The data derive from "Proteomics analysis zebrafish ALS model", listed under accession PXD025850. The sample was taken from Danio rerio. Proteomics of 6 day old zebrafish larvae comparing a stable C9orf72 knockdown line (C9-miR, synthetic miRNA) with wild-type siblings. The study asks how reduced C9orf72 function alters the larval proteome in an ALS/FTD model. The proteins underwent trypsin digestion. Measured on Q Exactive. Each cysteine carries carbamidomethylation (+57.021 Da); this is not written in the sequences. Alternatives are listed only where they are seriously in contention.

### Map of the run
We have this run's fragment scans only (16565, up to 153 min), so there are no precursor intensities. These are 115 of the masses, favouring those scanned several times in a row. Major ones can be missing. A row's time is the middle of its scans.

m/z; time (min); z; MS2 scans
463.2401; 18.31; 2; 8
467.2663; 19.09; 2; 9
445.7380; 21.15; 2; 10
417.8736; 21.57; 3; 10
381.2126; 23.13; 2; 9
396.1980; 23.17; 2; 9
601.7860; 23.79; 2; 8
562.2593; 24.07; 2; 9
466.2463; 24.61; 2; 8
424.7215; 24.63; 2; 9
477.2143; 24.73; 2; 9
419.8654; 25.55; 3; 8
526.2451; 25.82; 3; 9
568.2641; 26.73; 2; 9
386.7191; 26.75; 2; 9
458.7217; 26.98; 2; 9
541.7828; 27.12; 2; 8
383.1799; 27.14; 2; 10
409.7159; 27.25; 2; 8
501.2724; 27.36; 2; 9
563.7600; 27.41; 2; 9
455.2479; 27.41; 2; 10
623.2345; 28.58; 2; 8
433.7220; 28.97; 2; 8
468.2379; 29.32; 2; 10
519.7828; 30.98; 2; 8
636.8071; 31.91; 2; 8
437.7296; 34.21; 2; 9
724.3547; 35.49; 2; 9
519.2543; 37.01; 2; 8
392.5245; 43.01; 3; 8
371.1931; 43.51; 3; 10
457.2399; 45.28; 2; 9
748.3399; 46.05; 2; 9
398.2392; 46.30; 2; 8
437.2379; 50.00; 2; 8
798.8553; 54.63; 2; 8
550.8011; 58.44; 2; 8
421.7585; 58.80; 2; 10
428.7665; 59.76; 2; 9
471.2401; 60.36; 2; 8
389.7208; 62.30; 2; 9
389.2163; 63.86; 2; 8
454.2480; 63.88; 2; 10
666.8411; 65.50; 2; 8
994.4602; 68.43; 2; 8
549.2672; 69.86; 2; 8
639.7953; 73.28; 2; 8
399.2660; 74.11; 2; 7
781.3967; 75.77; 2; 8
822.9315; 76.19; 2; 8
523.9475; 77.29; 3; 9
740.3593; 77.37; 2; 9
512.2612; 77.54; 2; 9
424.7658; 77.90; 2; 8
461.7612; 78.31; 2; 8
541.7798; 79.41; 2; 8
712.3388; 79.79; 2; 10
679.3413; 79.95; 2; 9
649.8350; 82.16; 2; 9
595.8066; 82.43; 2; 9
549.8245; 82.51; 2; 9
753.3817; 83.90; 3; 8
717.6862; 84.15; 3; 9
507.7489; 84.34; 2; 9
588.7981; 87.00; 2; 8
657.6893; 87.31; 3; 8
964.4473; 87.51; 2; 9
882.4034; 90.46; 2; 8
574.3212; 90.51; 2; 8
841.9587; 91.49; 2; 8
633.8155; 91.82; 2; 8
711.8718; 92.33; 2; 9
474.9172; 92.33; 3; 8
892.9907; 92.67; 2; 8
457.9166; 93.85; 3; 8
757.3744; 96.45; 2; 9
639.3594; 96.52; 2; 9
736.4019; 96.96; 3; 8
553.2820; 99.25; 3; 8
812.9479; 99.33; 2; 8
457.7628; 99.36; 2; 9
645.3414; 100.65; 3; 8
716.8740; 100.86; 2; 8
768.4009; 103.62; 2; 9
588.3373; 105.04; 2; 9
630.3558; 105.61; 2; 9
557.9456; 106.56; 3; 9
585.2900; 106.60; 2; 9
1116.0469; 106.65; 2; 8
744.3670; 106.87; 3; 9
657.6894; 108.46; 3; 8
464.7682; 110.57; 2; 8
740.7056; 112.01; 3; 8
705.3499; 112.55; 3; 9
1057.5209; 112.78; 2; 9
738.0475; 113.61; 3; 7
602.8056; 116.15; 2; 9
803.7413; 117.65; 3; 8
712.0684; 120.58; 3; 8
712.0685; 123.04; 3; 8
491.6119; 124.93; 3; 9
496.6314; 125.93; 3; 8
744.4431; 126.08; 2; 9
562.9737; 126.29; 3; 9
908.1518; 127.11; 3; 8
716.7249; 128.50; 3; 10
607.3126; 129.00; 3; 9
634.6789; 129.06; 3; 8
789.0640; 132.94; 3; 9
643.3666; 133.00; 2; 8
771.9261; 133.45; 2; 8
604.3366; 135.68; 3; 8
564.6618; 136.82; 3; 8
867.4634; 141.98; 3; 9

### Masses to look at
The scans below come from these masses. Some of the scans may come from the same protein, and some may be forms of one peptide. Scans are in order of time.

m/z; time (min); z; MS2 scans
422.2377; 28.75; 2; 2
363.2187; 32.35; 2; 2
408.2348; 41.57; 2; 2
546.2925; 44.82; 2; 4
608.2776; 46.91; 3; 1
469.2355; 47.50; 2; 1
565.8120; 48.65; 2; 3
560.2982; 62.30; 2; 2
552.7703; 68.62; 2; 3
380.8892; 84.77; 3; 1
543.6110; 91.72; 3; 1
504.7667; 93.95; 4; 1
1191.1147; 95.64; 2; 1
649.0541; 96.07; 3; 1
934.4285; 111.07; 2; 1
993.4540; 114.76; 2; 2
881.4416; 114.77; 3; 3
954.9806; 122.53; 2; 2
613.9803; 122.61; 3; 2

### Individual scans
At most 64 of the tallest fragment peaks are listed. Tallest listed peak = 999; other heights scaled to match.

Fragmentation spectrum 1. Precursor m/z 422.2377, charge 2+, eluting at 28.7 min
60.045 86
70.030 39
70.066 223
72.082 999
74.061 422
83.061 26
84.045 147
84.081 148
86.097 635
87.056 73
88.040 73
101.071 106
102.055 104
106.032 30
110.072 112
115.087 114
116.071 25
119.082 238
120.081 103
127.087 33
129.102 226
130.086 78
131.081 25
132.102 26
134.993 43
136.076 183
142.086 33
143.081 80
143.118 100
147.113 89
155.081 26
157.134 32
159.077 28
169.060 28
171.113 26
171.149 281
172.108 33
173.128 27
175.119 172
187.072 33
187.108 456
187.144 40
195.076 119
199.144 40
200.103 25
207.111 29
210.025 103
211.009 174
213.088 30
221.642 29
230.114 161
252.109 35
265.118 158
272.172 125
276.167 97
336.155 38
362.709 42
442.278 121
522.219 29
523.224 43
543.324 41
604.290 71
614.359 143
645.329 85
Interpreted peaks: immonium V at 72.082; a1 at 74.061; immonium P at 70.066; y1 at 175.119; b2 at 230.114; immonium Q-NH3 at 84.045; y6 at 614.359; y4 at 442.278; immonium Q at 101.071; y7-H2O^2 at 362.709; y5 at 543.324; b2-NH3 at 213.088; y4^2 at 221.642
Matches:
* TQATPAVR (prob. 0.90)
Source protein: Dihydrolipoamide acetyltransferase component of pyruvate dehydrogenase complex (dbt, Q5BKV3)

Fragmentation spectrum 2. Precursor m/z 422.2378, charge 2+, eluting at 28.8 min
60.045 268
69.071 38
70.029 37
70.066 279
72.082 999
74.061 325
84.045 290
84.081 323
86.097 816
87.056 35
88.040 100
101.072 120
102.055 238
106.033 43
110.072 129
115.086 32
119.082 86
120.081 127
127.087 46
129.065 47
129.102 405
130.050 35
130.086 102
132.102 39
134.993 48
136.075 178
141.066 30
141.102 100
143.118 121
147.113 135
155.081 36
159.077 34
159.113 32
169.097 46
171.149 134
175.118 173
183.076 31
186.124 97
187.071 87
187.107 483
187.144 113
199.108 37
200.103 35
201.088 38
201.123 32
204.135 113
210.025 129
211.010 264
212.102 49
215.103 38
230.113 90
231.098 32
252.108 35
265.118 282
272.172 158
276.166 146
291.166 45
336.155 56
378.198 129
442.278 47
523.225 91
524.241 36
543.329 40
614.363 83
Same precursor as scan 1 and at about the same time. Shared peaks include that scan's b2, y1, y4, y5 and y6.
Interpreted peaks: immonium V at 72.082; a1 at 74.061; immonium Q-NH3 at 84.045; immonium P at 70.066; y1 at 175.118; immonium Q at 101.072; b2 at 230.113; y6 at 614.363; b2-H2O at 212.102; y4 at 442.278; y5 at 543.329
Matches:
* TQATPAVR (prob. 0.90)
Source protein: Dihydrolipoamide acetyltransferase component of pyruvate dehydrogenase complex (dbt, Q5BKV3)

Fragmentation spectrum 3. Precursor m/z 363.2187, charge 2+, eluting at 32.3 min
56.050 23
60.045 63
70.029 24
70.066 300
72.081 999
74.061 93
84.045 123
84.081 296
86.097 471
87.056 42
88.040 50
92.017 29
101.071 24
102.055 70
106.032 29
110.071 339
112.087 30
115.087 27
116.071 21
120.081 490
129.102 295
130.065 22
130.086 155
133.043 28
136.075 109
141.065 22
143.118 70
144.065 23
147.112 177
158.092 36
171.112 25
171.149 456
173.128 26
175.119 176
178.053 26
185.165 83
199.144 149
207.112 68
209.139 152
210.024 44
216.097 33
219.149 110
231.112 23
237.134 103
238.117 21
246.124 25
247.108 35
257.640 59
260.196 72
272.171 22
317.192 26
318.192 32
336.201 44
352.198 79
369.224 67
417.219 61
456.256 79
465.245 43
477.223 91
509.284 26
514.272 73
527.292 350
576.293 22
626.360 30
Interpreted peaks: immonium V at 72.081; a2 at 171.149; y5 at 527.292; immonium P at 70.066; y1 at 175.119; b2 at 199.144; y4 at 456.256; y3-NH3 at 352.198; y3 at 369.224; immonium S at 60.045; y1-NH3 at 158.092; immonium R-NH3 at 112.087; y6 at 626.360; y5-H2O at 509.284; y2 at 272.171
Matches:
* VVASPPR (prob. 0.99)
Source protein: Titin isoform X4 (ttn.1, A0AC58GHI6)

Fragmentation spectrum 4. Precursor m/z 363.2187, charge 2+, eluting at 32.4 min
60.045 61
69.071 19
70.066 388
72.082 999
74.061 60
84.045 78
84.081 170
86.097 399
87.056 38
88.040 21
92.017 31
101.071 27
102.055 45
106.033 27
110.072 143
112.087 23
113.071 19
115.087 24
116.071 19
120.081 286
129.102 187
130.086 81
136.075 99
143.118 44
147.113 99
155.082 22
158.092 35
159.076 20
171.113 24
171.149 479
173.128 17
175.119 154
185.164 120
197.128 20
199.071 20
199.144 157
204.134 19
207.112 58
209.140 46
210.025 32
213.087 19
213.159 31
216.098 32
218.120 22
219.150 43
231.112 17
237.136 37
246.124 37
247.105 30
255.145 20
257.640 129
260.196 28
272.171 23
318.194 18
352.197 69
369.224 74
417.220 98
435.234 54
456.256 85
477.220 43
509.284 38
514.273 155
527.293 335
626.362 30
The same precursor as scan 3 and at about the same time. Shared peaks include scan 3's b2, y1, y2, y3, y4, y5 and y6.
Interpreted peaks: immonium V at 72.082; a2 at 171.149; immonium P at 70.066; y5 at 527.293; b2 at 199.144; y1 at 175.119; y4 at 456.256; y3 at 369.224; y3-NH3 at 352.197; immonium S at 60.045; int(VA-CO) at 143.118; y5-H2O at 509.284; y1-NH3 at 158.092; y6 at 626.362; int(VA) at 171.113; immonium R-NH3 at 112.087; y2 at 272.171; int(AS) at 159.076; y2-NH3 at 255.145
Matches:
* VVASPPR (prob. 0.99)
Source protein: Titin isoform X4 (ttn.1, A0AC58GHI6)

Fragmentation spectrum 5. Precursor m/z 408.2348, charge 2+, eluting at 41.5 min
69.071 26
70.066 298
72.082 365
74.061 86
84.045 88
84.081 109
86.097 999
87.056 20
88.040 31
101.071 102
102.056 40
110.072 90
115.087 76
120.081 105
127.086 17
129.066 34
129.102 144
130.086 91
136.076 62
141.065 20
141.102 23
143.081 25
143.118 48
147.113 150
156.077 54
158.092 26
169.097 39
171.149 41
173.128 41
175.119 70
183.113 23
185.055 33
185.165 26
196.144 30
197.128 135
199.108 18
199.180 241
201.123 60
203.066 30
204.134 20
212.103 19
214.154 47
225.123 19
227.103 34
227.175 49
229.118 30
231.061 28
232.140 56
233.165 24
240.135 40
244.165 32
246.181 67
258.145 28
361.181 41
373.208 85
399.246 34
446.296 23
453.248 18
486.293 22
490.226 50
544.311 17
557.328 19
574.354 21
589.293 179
Interpreted peaks: immonium L/I at 86.097; immonium V at 72.082; a2 at 199.180; y5 at 589.293; immonium E-H2O at 84.045; y1 at 175.119; int(VE-CO) at 201.123; y2 at 232.140; y4 at 490.226; b2 at 227.175; y3 at 361.181; immonium E at 102.056; int(VE) at 229.118; y1-NH3 at 158.092
Matches:
* IIVEEGR (prob. 0.70)
* something else (prob. 0.30)
Source protein: Cofilin 2 (Muscle) (cfl2, Q6NZW3), if the peptide is right

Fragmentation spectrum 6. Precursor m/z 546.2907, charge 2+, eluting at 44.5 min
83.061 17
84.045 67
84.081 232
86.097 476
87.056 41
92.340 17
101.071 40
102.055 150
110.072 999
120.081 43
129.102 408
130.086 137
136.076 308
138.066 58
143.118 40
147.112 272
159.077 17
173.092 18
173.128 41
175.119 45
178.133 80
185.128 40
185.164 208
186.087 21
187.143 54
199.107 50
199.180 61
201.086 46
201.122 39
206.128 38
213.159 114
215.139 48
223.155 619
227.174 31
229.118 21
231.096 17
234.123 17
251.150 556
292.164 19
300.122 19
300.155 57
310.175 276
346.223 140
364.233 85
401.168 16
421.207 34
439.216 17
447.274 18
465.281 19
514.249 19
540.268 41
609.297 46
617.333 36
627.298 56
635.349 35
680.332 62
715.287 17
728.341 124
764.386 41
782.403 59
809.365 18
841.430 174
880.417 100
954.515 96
Interpreted peaks: immonium H at 110.072; a2 at 223.155; b2 at 251.150; immonium L/I at 86.097; y1-H2O at 129.102; immonium Y at 136.076; y2 at 310.175; y1 at 147.112; immonium K-NH3 at 84.081; y7 at 841.430; immonium E at 102.055; b3-H2O at 346.223; y1-NH3 at 130.086; y6 at 728.341; y8 at 954.515; b3 at 364.233; immonium E-H2O at 84.045; int(LI-CO) at 199.180; b7 at 782.403; y5 at 627.298; int(IT-CO) at 187.143; int(IT) at 215.139; y4 at 540.268; b7-H2O at 764.386; b6-H2O at 635.349; y3-H2O at 421.207; int(LI) at 227.174; y2-H2O at 292.164; b4 at 465.281; b4-H2O at 447.274; y3 at 439.216; int(TE) at 231.096
Matches:
* HLITSTEYK (prob. 0.99)
Source protein: Titin isoform X4 (ttn.1, A0AC58GHI6)

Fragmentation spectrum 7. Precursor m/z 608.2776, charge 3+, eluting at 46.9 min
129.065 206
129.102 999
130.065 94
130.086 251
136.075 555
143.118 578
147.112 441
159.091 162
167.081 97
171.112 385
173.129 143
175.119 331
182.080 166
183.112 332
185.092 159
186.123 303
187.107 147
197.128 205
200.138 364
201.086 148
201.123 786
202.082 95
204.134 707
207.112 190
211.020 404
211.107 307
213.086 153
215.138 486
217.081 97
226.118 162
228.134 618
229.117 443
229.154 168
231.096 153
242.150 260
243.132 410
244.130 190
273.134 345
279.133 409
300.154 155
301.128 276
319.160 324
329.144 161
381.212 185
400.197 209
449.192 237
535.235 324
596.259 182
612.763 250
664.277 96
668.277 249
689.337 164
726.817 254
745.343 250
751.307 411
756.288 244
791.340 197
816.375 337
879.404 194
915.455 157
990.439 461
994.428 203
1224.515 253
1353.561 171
Interpreted peaks: y1-H2O at 129.102; y2 at 204.134; y1 at 147.112; y7 at 751.307; y3 at 319.160; y5 at 535.235; y2-H2O at 186.123; b3 at 242.150; y13^2 at 726.817; y11 at 1224.515; y1-NH3 at 130.086; y11^2 at 612.763; y12-H2O^2 at 668.277; b2 at 129.065; y9 at 994.428; y14^2 at 791.340; y8 at 879.404; y12 at 1353.561; int(GLE) at 300.154; y2-NH3 at 187.107; y6 at 664.277
Matches:
* AGLEVETEDKSESEDGK (prob. 0.99)
Source protein: Anoctamin (ano5a, A0A8M9P700)

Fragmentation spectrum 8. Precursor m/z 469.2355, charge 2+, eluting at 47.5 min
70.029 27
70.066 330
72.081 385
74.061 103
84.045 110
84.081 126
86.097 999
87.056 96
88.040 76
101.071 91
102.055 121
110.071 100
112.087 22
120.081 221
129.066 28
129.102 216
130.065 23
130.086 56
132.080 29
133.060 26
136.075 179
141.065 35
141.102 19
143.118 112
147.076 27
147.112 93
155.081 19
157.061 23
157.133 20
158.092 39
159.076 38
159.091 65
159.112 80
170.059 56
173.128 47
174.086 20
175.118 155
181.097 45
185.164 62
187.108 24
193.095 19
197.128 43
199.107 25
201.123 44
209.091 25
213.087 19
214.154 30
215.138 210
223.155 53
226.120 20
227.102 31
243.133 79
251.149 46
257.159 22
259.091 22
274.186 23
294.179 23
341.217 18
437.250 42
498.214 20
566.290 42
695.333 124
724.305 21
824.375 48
Interpreted peaks: immonium L/I at 86.097; immonium V at 72.081; a2 at 215.138; immonium Y at 136.075; y1 at 175.118; y5 at 695.333; immonium E at 102.055; immonium E-H2O at 84.045; b2 at 243.133; y6 at 824.375; y4 at 566.290; y3 at 437.250; y1-NH3 at 158.092; y2 at 274.186; int(EE) at 259.091; immonium R-NH3 at 112.087; y2-NH3 at 257.159
Matches:
* LEEEYVR (prob. 0.95)
Source protein: Adapter molecule crk (crk, Q6DEM2)

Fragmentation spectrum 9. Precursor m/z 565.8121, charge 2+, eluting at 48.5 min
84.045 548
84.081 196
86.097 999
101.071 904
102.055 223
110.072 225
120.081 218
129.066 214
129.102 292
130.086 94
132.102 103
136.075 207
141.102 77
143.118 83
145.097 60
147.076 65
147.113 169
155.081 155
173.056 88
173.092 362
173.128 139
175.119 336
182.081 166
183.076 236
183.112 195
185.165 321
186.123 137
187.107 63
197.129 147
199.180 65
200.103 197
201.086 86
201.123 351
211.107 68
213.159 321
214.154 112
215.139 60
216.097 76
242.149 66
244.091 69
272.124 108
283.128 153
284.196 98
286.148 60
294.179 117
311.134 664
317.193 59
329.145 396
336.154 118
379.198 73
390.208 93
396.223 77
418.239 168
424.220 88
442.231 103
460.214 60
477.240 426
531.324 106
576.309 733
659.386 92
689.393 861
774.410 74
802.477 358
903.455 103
Interpreted peaks: immonium L/I at 86.097; immonium Q at 101.071; y6 at 689.393; y5 at 576.309; b3-H2O at 311.134; immonium E-H2O at 84.045; y4 at 477.240; b3 at 329.145; a2 at 173.092; y7 at 802.477; y1 at 175.119; int(IV-CO) at 185.165; int(IV) at 213.159; b2-H2O at 183.076; a1 at 102.055; int(AQ) at 200.103; int(QI-CO) at 214.154; b4 at 442.231; y3 at 390.208; b4-H2O at 424.220; b2 at 201.086; int(SQ) at 216.097; int(QI) at 242.149; int(VS) at 187.107; y4-NH3 at 460.214; y2-NH3 at 286.148
Matches:
* EAQIIVSSQR (prob. 0.99)
Source protein: Titin isoform X4 (ttn.1, A0AC58GHI6)

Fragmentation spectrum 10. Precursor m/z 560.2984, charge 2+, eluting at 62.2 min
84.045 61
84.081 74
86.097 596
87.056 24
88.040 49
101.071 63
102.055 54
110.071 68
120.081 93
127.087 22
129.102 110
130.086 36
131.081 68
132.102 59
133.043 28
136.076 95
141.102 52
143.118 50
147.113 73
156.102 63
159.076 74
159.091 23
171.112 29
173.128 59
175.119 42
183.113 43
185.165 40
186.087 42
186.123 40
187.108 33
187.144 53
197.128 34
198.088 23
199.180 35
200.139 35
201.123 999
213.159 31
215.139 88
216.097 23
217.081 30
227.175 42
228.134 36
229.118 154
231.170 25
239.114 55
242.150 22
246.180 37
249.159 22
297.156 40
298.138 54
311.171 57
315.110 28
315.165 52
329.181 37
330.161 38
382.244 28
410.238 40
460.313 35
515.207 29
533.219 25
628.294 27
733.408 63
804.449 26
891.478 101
Interpreted peaks: a2 at 201.123; immonium L/I at 86.097; b2 at 229.118; y1-H2O at 129.102; y9 at 891.478; int(TI) at 215.139; immonium K-NH3 at 84.081; int(SA) at 159.076; y1 at 147.113; int(SA-CO) at 131.081; y7 at 733.408; b3-H2O at 298.138; int(TI-CO) at 187.144; a1 at 88.040; int(IV-CO) at 185.165; y2 at 246.180; y1-NH3 at 130.086; y4 at 460.313; int(TI-H2O) at 197.128; int(IV) at 213.159; int(DT) at 217.081; y8 at 804.449
Matches:
* DISASADTIVK (prob. 0.99)
Source protein: Titin isoform X4 (ttn.1, A0AC58GHI6)

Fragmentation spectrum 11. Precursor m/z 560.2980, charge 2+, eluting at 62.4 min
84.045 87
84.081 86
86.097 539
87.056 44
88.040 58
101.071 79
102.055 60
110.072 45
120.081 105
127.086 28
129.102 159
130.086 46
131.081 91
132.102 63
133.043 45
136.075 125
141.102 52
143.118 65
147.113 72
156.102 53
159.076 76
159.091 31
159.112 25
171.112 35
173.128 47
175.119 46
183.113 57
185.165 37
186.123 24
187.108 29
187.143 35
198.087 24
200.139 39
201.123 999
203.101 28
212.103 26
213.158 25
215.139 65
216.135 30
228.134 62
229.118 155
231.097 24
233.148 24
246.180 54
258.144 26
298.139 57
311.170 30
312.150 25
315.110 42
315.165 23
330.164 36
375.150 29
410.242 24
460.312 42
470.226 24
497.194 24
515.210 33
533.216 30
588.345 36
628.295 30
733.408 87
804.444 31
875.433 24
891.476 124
Same precursor as scan 10 and at about the same time. The peaks in common include scan 10's b2, y1, y2, y4, y7, y8 and y9.
Interpreted peaks: a2 at 201.123; immonium L/I at 86.097; y1-H2O at 129.102; b2 at 229.118; y9 at 891.476; int(SA-CO) at 131.081; y7 at 733.408; immonium K-NH3 at 84.081; int(SA) at 159.076; y1 at 147.113; int(TI) at 215.139; a1 at 88.040; b3-H2O at 298.139; y2 at 246.180; y1-NH3 at 130.086; y4 at 460.312; int(IV-CO) at 185.165; int(DTI) at 330.164; int(TI-CO) at 187.143; y8 at 804.444; int(SADT) at 375.150; int(IV) at 213.158
Matches:
* DISASADTIVK (prob. 0.99)
Source protein: Titin isoform X4 (ttn.1, A0AC58GHI6)

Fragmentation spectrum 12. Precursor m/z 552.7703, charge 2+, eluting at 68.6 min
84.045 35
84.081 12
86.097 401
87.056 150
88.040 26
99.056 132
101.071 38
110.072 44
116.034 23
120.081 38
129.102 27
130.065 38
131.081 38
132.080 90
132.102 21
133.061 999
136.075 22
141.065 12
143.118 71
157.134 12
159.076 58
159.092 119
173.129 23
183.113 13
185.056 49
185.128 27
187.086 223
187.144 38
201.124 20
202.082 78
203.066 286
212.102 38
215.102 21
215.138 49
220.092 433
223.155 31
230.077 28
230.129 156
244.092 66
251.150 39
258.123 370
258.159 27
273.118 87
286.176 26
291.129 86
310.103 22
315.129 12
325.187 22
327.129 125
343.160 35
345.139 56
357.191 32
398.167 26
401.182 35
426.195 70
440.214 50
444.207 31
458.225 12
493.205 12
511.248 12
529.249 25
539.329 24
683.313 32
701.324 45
Interpreted peaks: y1 at 133.061; y2 at 220.092; immonium L/I at 86.097; b2 at 258.123; y2-NH3 at 203.066; a2 at 230.129; immonium N at 87.056; int(DQT-H2O) at 327.129; immonium W at 159.092; y3-H2O at 273.118; y3 at 291.129; y2-H2O at 202.082; int(DQ) at 244.092; int(AS) at 159.076; int(DQT) at 345.139; int(TI) at 215.138; b6 at 701.324; int(AS-CO) at 131.081; int(TI-CO) at 187.144; immonium Q at 101.071; immonium Q-NH3 at 84.045; int(WVD) at 401.182; int(VDQ) at 343.160; b6-H2O at 683.313; b3 at 357.191; int(VDQT) at 444.207; int(IA) at 185.128; int(TIA) at 286.176; immonium D at 88.040; y1-NH3 at 116.034; int(VD) at 215.102; int(AS-H2O) at 141.065; int(IA-CO) at 157.134; int(DQTI) at 458.225
Matches:
* AWVDQTIASN (prob. 0.99)
Source protein: chymotrypsin (ctrb.1, Q7SX97)

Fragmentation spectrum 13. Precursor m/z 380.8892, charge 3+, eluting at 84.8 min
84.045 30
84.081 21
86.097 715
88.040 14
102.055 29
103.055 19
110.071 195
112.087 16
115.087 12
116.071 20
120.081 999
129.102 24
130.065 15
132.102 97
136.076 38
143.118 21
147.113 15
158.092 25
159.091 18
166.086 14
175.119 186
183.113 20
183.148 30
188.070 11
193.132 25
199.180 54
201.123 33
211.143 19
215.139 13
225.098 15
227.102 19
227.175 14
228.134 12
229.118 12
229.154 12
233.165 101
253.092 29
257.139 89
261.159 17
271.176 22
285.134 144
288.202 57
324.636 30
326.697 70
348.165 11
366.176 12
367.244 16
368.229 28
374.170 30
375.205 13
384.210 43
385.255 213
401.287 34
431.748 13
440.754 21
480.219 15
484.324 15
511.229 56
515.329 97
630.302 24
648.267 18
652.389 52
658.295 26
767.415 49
Interpreted peaks: immonium F at 120.081; immonium L/I at 86.097; immonium H at 110.071; y1 at 175.119; a2 at 233.165; y4 at 515.329; y5^2 at 326.697; y2 at 288.202; int(LL-CO) at 199.180; y5 at 652.389; y6 at 767.415; y6^2 at 384.210; y3 at 401.287; int(LD-CO) at 201.123; int(DH) at 253.092; y1-NH3 at 158.092; y2-NH3 at 271.176; y7^2 at 440.754; b2 at 261.159; immonium R-NH3 at 112.087; int(LDHN) at 480.219; int(DH-CO) at 225.098; int(LL) at 227.175; immonium D at 88.040; y7-H2O^2 at 431.748; y6-H2O^2 at 375.205; int(LD) at 229.118; int(LDH) at 366.176; int(NL) at 228.134
Matches:
* FLLDHNLLR (prob. 0.99)
Source protein: D-arabinitol 2-dehydrogenase [ribulose-forming] (wu:fd55e12, Q5BLE6)

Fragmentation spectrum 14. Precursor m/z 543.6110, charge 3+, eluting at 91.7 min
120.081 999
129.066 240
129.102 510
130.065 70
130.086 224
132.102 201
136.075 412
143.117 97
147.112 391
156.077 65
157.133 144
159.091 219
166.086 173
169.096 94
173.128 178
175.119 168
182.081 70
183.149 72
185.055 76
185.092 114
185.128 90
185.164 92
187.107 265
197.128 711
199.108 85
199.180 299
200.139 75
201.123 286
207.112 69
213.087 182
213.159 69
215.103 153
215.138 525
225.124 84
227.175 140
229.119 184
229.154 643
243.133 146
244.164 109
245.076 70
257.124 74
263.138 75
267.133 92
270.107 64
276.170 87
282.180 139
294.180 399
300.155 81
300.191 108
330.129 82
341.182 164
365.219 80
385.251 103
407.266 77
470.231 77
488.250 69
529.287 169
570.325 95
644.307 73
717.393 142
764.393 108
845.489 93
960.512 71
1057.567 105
Interpreted peaks: immonium F at 120.081; a2 at 215.138; y1-H2O at 129.102; immonium Y at 136.075; y2 at 294.180; y1 at 147.112; y1-NH3 at 130.086; y8^2 at 529.287; int(PDK) at 341.182; b2 at 243.133; y5 at 717.393; int(PDKFYI) at 764.393; y8 at 1057.567; y4 at 570.325; y6 at 845.489; y2-H2O at 276.170; b2-H2O at 225.124; int(VDD) at 330.129; y3 at 407.266; y10^2 at 644.307; y7 at 960.512; int(PDKF) at 488.250
Matches:
* EIVDDPDKFYIFK (prob. 0.99)
Source protein: Sarcalumenin (srl, A0AUR2)

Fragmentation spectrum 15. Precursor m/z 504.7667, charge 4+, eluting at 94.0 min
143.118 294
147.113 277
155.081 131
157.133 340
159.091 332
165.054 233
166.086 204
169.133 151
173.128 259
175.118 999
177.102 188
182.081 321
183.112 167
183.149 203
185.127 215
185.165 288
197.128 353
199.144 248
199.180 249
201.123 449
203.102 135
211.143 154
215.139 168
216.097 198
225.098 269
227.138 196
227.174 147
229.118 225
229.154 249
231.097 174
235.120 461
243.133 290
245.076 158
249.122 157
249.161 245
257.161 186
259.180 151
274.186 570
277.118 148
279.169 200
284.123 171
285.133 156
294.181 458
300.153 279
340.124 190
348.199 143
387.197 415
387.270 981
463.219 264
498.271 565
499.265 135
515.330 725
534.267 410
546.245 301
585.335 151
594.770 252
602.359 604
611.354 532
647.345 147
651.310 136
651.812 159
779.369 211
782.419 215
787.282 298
Interpreted peaks: y1 at 175.118; y3 at 387.270; y4 at 515.330; y5 at 602.359; y2 at 274.186; a2 at 183.149; y2-NH3 at 257.161; b11^2 M+1 at 651.812; b2 at 211.143; y5-NH3 at 585.335; b3 at 348.199; b11^2 at 651.310
Matches:
* IPHFGYKDEVDLSQLVR (prob. 0.90)
Source protein: Dihydrolipoamide acetyltransferase component of pyruvate dehydrogenase complex (dbt, Q5BKV3)

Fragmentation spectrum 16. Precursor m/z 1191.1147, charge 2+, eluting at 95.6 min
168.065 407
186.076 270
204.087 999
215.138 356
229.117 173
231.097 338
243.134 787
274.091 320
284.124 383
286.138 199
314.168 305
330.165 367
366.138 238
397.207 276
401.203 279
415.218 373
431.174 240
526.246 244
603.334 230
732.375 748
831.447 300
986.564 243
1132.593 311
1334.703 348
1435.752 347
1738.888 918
Interpreted peaks: y16 at 1738.888; b2 at 243.134; y6 at 732.375; b4 at 415.218; int(TEV) at 330.165; a2 at 215.138; y12 at 1334.703; y13 at 1435.752; int(TE) at 231.097; b3 at 314.168; y7 at 831.447; int(ATEV) at 401.203; b4-H2O at 397.207; b5-H2O at 526.246; int(EATE) at 431.174; y5 at 603.334; int(EV) at 229.117
Matches:
* LEATEVTTTTTTTTVVEEVVEK (prob. 0.90)
Source protein: Titin isoform X4 (ttn.1, A0AC58GHI6)

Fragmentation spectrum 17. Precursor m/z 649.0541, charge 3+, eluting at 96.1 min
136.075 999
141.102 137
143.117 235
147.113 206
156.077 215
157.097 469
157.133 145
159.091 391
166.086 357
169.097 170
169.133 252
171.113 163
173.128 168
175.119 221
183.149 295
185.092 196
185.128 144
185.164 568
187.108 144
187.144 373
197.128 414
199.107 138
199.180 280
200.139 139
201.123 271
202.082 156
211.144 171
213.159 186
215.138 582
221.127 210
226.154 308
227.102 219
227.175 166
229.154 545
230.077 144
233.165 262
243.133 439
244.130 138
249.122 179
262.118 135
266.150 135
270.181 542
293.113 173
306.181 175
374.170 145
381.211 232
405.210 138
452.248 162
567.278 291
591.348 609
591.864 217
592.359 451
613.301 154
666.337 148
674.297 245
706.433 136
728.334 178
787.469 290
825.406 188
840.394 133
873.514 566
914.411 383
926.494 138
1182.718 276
Interpreted peaks: y8 at 873.514; y11 at 1182.718; y11^2 at 591.864; y1 at 147.113; y4 at 452.248; y2-NH3 at 187.108
Matches:
* ATPPSVPIPVIPKPVFTGK (prob. 0.60)
* something else (prob. 0.40)
Source protein: Dihydrolipoamide acetyltransferase component of pyruvate dehydrogenase complex (dbt, Q5BKV3), if the peptide is right

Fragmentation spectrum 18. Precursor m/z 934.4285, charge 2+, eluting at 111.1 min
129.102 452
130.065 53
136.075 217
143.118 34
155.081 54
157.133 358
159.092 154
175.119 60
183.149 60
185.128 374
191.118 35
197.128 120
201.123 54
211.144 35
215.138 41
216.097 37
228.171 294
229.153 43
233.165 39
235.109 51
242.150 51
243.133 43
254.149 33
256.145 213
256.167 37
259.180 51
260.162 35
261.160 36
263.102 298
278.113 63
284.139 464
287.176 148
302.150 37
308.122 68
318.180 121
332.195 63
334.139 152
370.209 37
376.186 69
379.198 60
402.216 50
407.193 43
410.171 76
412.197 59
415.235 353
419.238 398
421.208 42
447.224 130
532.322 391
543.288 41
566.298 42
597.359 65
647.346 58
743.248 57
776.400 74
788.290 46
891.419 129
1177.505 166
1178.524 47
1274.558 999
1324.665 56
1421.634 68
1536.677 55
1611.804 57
Interpreted peaks: y11 at 1274.558; y3 at 419.238; y4 at 532.322; b2 at 185.128; a2 at 157.133; int(FD) at 263.102; y10 at 1177.505; b4 at 447.224; y7 at 891.419; int(FDF) at 410.171; y6 at 776.400; int(LFD) at 376.186; y12 at 1421.634; b3 at 332.195; y1 at 175.119; int(LP-CO) at 183.149; y5 at 647.346; y13 at 1536.677; int(PG) at 155.081; int(FD-CO) at 235.109; y3-NH3 at 402.216; int(LF-CO) at 233.165; int(FPG) at 302.150; int(LF) at 261.160; int(LP) at 211.144
Matches:
* ALFDFPGNDDEDLPFR (prob. 0.99)
Source protein: Adapter molecule crk (crk, Q6DEM2)

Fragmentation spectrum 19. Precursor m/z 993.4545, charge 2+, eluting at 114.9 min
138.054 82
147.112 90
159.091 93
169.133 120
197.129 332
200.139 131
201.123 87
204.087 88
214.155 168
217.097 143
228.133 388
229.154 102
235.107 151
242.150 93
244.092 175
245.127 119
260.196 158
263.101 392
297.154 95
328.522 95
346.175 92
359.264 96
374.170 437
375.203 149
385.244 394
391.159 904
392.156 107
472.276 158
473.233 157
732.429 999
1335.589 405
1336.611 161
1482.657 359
Interpreted peaks: y6 at 732.429; b3 at 391.159; int(PFE) at 374.170; y11 at 1335.589; b2 at 263.101; y12 at 1482.657; int(DQ) at 244.092; int(QL-CO) at 214.155; y2 at 260.196; a2 at 235.107; int(PF) at 245.127; y3 at 359.264; int(QL) at 242.150; y1 at 147.112
Matches:
* FDQLFDDEEDPFEVLK (prob. 0.99)
Source protein: SERPINE1 mRNA-binding protein 1 isoform X1 (serbp1a, F1Q5Q3)

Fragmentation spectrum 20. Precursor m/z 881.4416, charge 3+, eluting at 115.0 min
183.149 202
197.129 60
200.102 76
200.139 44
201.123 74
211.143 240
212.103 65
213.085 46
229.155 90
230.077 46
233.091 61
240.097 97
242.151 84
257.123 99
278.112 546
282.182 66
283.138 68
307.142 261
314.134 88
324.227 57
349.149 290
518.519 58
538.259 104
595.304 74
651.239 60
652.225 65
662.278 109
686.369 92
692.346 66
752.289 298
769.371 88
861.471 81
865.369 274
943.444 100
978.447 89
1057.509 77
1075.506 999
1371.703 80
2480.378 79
Interpreted peaks: y9 at 1075.506; b2 at 278.112; y6 at 752.289; b3 at 349.149; y7 at 865.369; y2 at 307.142; int(LP) at 211.143; int(LP-CO) at 183.149; b6 at 662.278; y9^2 at 538.259; b9 at 943.444; int(QQ) at 257.123; y8 at 978.447; int(PDT) at 314.134; int(LQ) at 242.151; int(QA) at 200.102; int(PDTPAL) at 595.304; int(NAP) at 283.138; int(PAL) at 282.182; y5 at 651.239; int(LPL) at 324.227; int(ND) at 230.077; int(PD) at 213.085
Matches:
* YNAPDTPALLQQAALPLLTNDDCK (prob. 0.90)
Source protein: chymotrypsin (ctrb.1, Q7SX97)

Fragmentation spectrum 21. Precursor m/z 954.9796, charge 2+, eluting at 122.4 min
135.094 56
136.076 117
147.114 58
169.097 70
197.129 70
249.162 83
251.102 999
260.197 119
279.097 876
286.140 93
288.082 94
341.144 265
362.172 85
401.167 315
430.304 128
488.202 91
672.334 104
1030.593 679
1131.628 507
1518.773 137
Interpreted peaks: a2 at 251.102; b2 at 279.097; y9 at 1030.593; y10 at 1131.628; int(IGDD) at 401.167; int(PEN) at 341.144; y4 at 430.304; y2 at 260.197; immonium Y at 136.076; int(PENFLA) at 672.334; int(GDD) at 288.082; int(IGD) at 286.140; y1 at 147.114
Matches:
* DYIGDDVTPENFLAVLK (prob. 0.90)
Source protein: Legumain (lgmn, Q6NYJ7)

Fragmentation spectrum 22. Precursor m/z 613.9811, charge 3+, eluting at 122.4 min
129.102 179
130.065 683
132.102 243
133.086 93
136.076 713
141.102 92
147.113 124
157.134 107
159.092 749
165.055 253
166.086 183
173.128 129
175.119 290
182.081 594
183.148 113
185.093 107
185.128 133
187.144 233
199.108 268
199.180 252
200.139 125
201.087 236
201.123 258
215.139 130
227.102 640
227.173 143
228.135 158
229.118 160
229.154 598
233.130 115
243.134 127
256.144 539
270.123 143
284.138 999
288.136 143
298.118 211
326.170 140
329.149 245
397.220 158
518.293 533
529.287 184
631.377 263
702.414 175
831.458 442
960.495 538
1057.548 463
Interpreted peaks: immonium W at 159.092; y8 at 960.495; y4 at 518.293; y9 at 1057.548; y7 at 831.458; y1 at 175.119; y5 at 631.377; b2-H2O at 298.118; y6 at 702.414; int(PWL) at 397.220; a2 at 288.136
Matches:
* EWAPWLPEEALETIR (prob. 0.99)
Source protein: Sphingomyelin phosphodiesterase (smpd1, A0A8M1P933)

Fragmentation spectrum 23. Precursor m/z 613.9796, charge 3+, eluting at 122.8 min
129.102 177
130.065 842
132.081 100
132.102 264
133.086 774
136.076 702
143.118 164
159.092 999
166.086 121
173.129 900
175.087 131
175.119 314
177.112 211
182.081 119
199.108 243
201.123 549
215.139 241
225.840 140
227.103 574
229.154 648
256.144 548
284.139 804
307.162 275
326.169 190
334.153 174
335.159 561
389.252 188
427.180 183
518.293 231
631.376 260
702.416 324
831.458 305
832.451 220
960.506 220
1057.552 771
Same precursor as scan 22 and at about the same time. Recurring here: scan 22's y1, y4, y5, y6, y7, y8 and y9.
Interpreted peaks: immonium W at 159.092; y9 at 1057.552; y6 at 702.416; y1 at 175.119; y7 at 831.458; y5 at 631.376; y4 at 518.293; y8 at 960.506; y3 at 389.252; int(PEEA) at 427.180
Matches:
* EWAPWLPEEALETIR (prob. 0.99)
Source protein: Sphingomyelin phosphodiesterase (smpd1, A0A8M1P933)

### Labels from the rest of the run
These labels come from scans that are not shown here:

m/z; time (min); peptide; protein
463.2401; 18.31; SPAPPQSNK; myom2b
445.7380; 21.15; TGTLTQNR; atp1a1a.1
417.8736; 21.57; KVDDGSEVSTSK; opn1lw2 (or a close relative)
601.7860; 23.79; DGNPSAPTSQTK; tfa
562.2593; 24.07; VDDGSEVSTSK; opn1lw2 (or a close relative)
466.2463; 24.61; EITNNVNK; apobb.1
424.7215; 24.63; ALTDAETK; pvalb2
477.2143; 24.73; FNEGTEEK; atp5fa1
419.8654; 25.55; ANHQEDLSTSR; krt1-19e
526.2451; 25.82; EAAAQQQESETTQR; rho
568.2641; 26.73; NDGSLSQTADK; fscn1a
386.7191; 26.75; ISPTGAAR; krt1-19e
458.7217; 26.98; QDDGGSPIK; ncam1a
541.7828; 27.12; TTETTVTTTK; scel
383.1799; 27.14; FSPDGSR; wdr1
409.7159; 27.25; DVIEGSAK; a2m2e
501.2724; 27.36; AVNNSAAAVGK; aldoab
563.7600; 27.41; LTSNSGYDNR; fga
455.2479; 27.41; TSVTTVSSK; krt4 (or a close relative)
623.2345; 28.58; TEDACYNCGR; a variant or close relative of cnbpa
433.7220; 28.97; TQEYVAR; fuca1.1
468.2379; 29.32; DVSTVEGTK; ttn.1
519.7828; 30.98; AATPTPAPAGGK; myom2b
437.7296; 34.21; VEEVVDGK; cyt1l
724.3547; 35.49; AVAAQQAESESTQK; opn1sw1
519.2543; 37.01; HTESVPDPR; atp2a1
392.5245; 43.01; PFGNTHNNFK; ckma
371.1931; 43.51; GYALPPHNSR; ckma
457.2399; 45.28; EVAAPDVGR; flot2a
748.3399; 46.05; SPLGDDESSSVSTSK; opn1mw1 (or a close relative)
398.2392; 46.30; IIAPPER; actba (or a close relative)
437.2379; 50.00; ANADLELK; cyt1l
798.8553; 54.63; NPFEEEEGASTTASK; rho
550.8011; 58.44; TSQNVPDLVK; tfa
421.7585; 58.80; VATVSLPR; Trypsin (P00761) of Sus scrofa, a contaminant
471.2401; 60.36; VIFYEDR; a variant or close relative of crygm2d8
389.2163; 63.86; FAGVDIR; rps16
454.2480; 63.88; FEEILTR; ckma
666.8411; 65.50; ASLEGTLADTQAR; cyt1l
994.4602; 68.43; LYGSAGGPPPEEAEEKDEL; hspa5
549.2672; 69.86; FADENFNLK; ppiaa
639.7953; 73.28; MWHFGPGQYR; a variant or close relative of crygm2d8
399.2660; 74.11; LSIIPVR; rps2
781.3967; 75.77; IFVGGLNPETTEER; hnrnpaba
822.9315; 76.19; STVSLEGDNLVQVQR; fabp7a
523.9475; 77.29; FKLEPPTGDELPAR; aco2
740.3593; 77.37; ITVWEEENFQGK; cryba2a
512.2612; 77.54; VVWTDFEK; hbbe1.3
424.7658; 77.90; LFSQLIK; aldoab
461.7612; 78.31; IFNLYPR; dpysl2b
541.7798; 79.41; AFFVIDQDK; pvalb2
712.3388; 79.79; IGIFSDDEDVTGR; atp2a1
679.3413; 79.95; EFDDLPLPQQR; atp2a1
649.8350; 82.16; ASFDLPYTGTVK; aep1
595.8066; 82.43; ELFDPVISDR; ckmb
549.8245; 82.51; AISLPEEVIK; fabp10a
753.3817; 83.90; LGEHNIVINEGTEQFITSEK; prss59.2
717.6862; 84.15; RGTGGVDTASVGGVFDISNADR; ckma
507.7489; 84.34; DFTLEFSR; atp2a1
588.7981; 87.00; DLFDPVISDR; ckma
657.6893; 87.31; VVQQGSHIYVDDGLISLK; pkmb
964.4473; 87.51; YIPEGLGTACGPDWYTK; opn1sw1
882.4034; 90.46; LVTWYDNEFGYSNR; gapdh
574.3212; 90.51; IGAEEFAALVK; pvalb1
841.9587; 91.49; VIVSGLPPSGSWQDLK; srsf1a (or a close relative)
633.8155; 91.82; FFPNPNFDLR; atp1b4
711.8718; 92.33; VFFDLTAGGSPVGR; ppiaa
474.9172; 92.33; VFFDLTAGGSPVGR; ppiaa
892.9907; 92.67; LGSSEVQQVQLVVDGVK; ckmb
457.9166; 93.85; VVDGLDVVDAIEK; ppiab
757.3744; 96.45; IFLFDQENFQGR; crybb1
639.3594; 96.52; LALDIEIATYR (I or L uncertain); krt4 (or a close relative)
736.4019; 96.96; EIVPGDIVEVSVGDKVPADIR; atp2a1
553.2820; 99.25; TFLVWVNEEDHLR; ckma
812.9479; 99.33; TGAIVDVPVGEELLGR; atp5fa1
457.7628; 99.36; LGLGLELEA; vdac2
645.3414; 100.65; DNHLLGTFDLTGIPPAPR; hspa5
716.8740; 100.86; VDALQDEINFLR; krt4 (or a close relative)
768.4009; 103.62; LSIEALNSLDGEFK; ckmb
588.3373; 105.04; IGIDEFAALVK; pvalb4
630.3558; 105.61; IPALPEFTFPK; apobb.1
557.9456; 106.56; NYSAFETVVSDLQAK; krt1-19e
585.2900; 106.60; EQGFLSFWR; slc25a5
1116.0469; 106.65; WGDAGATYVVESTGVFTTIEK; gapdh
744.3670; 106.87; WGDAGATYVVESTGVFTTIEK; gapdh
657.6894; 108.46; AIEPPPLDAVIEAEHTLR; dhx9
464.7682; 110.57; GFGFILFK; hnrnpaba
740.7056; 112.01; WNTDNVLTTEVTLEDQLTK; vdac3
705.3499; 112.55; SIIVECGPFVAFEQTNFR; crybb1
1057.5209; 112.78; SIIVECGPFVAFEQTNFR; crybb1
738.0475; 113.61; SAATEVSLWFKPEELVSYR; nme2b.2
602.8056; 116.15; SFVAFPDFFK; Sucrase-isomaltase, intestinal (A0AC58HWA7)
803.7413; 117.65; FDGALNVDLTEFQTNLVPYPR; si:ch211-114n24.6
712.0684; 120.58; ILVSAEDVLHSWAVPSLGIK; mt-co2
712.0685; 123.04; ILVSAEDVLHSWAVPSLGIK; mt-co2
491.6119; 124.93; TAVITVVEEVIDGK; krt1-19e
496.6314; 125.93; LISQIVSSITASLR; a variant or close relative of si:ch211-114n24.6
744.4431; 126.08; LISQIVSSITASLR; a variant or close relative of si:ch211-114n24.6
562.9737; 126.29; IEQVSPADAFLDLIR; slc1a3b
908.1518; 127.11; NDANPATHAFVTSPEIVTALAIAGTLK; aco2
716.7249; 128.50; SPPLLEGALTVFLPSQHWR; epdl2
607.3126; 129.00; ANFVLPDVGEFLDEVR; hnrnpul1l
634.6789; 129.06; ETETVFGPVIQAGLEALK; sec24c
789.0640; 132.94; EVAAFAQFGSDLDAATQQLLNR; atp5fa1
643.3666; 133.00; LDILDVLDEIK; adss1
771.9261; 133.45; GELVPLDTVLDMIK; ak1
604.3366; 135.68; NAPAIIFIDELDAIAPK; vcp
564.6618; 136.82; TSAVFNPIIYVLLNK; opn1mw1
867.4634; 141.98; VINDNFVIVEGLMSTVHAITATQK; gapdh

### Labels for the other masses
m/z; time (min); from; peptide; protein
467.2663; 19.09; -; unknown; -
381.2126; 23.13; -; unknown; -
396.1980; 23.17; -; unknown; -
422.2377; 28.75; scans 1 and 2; TQATPAVR; dbt
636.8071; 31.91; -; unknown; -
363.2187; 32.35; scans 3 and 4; VVASPPR; ttn.1
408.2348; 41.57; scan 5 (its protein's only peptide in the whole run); IIVEEGR (uncertain); cfl2, if the peptide is right (rests on one peptide)
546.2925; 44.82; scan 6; HLITSTEYK; ttn.1
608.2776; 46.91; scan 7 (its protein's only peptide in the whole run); AGLEVETEDKSESEDGK; ano5a (rests on one peptide)
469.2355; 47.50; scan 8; LEEEYVR; crk
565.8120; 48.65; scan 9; EAQIIVSSQR; ttn.1
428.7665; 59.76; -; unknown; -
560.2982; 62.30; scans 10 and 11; DISASADTIVK; ttn.1
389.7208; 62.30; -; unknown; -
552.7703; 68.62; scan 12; AWVDQTIASN; ctrb.1
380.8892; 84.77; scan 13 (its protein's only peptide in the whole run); FLLDHNLLR; wu:fd55e12 (rests on one peptide)
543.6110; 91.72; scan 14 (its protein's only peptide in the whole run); EIVDDPDKFYIFK; srl (rests on one peptide)
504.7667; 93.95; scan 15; IPHFGYKDEVDLSQLVR; dbt
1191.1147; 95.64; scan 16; LEATEVTTTTTTTTVVEEVVEK; ttn.1
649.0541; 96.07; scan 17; ATPPSVPIPVIPKPVFTGK (uncertain); dbt, if the peptide is right
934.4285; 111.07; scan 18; ALFDFPGNDDEDLPFR; crk
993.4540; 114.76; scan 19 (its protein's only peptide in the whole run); FDQLFDDEEDPFEVLK; serbp1a (rests on one peptide)
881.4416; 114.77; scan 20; YNAPDTPALLQQAALPLLTNDDCK; ctrb.1
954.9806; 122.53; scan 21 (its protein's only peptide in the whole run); DYIGDDVTPENFLAVLK; lgmn (rests on one peptide)
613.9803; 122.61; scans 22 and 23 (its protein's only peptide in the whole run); EWAPWLPEEALETIR; smpd1 (rests on one peptide)

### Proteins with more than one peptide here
- Scans 1, 2 and 15: 2 peptides of Dihydrolipoamide acetyltransferase component of pyruvate dehydrogenase complex (dbt, Q5BKV3). These scans cover residues 172-179 and 284-300 of its 493 residues. Scan 17 may belong here too.
- Scans 3, 4, 6, 9, 10, 11 and 16: 5 peptides of Titin isoform X4 (ttn.1, A0AC58GHI6). These scans cover residues 26835-26856, 26899-26917, 26961-26967 and 27026-27036 of its 27519 residues.
- Scans 8 and 18: 2 peptides of Adapter molecule crk (crk, Q6DEM2). These scans cover residues 133-155 of its 311 residues.
- Scans 12 and 20: 2 peptides of chymotrypsin (ctrb.1, Q7SX97). These scans cover residues 164-187 and 254-263 of its 263 residues.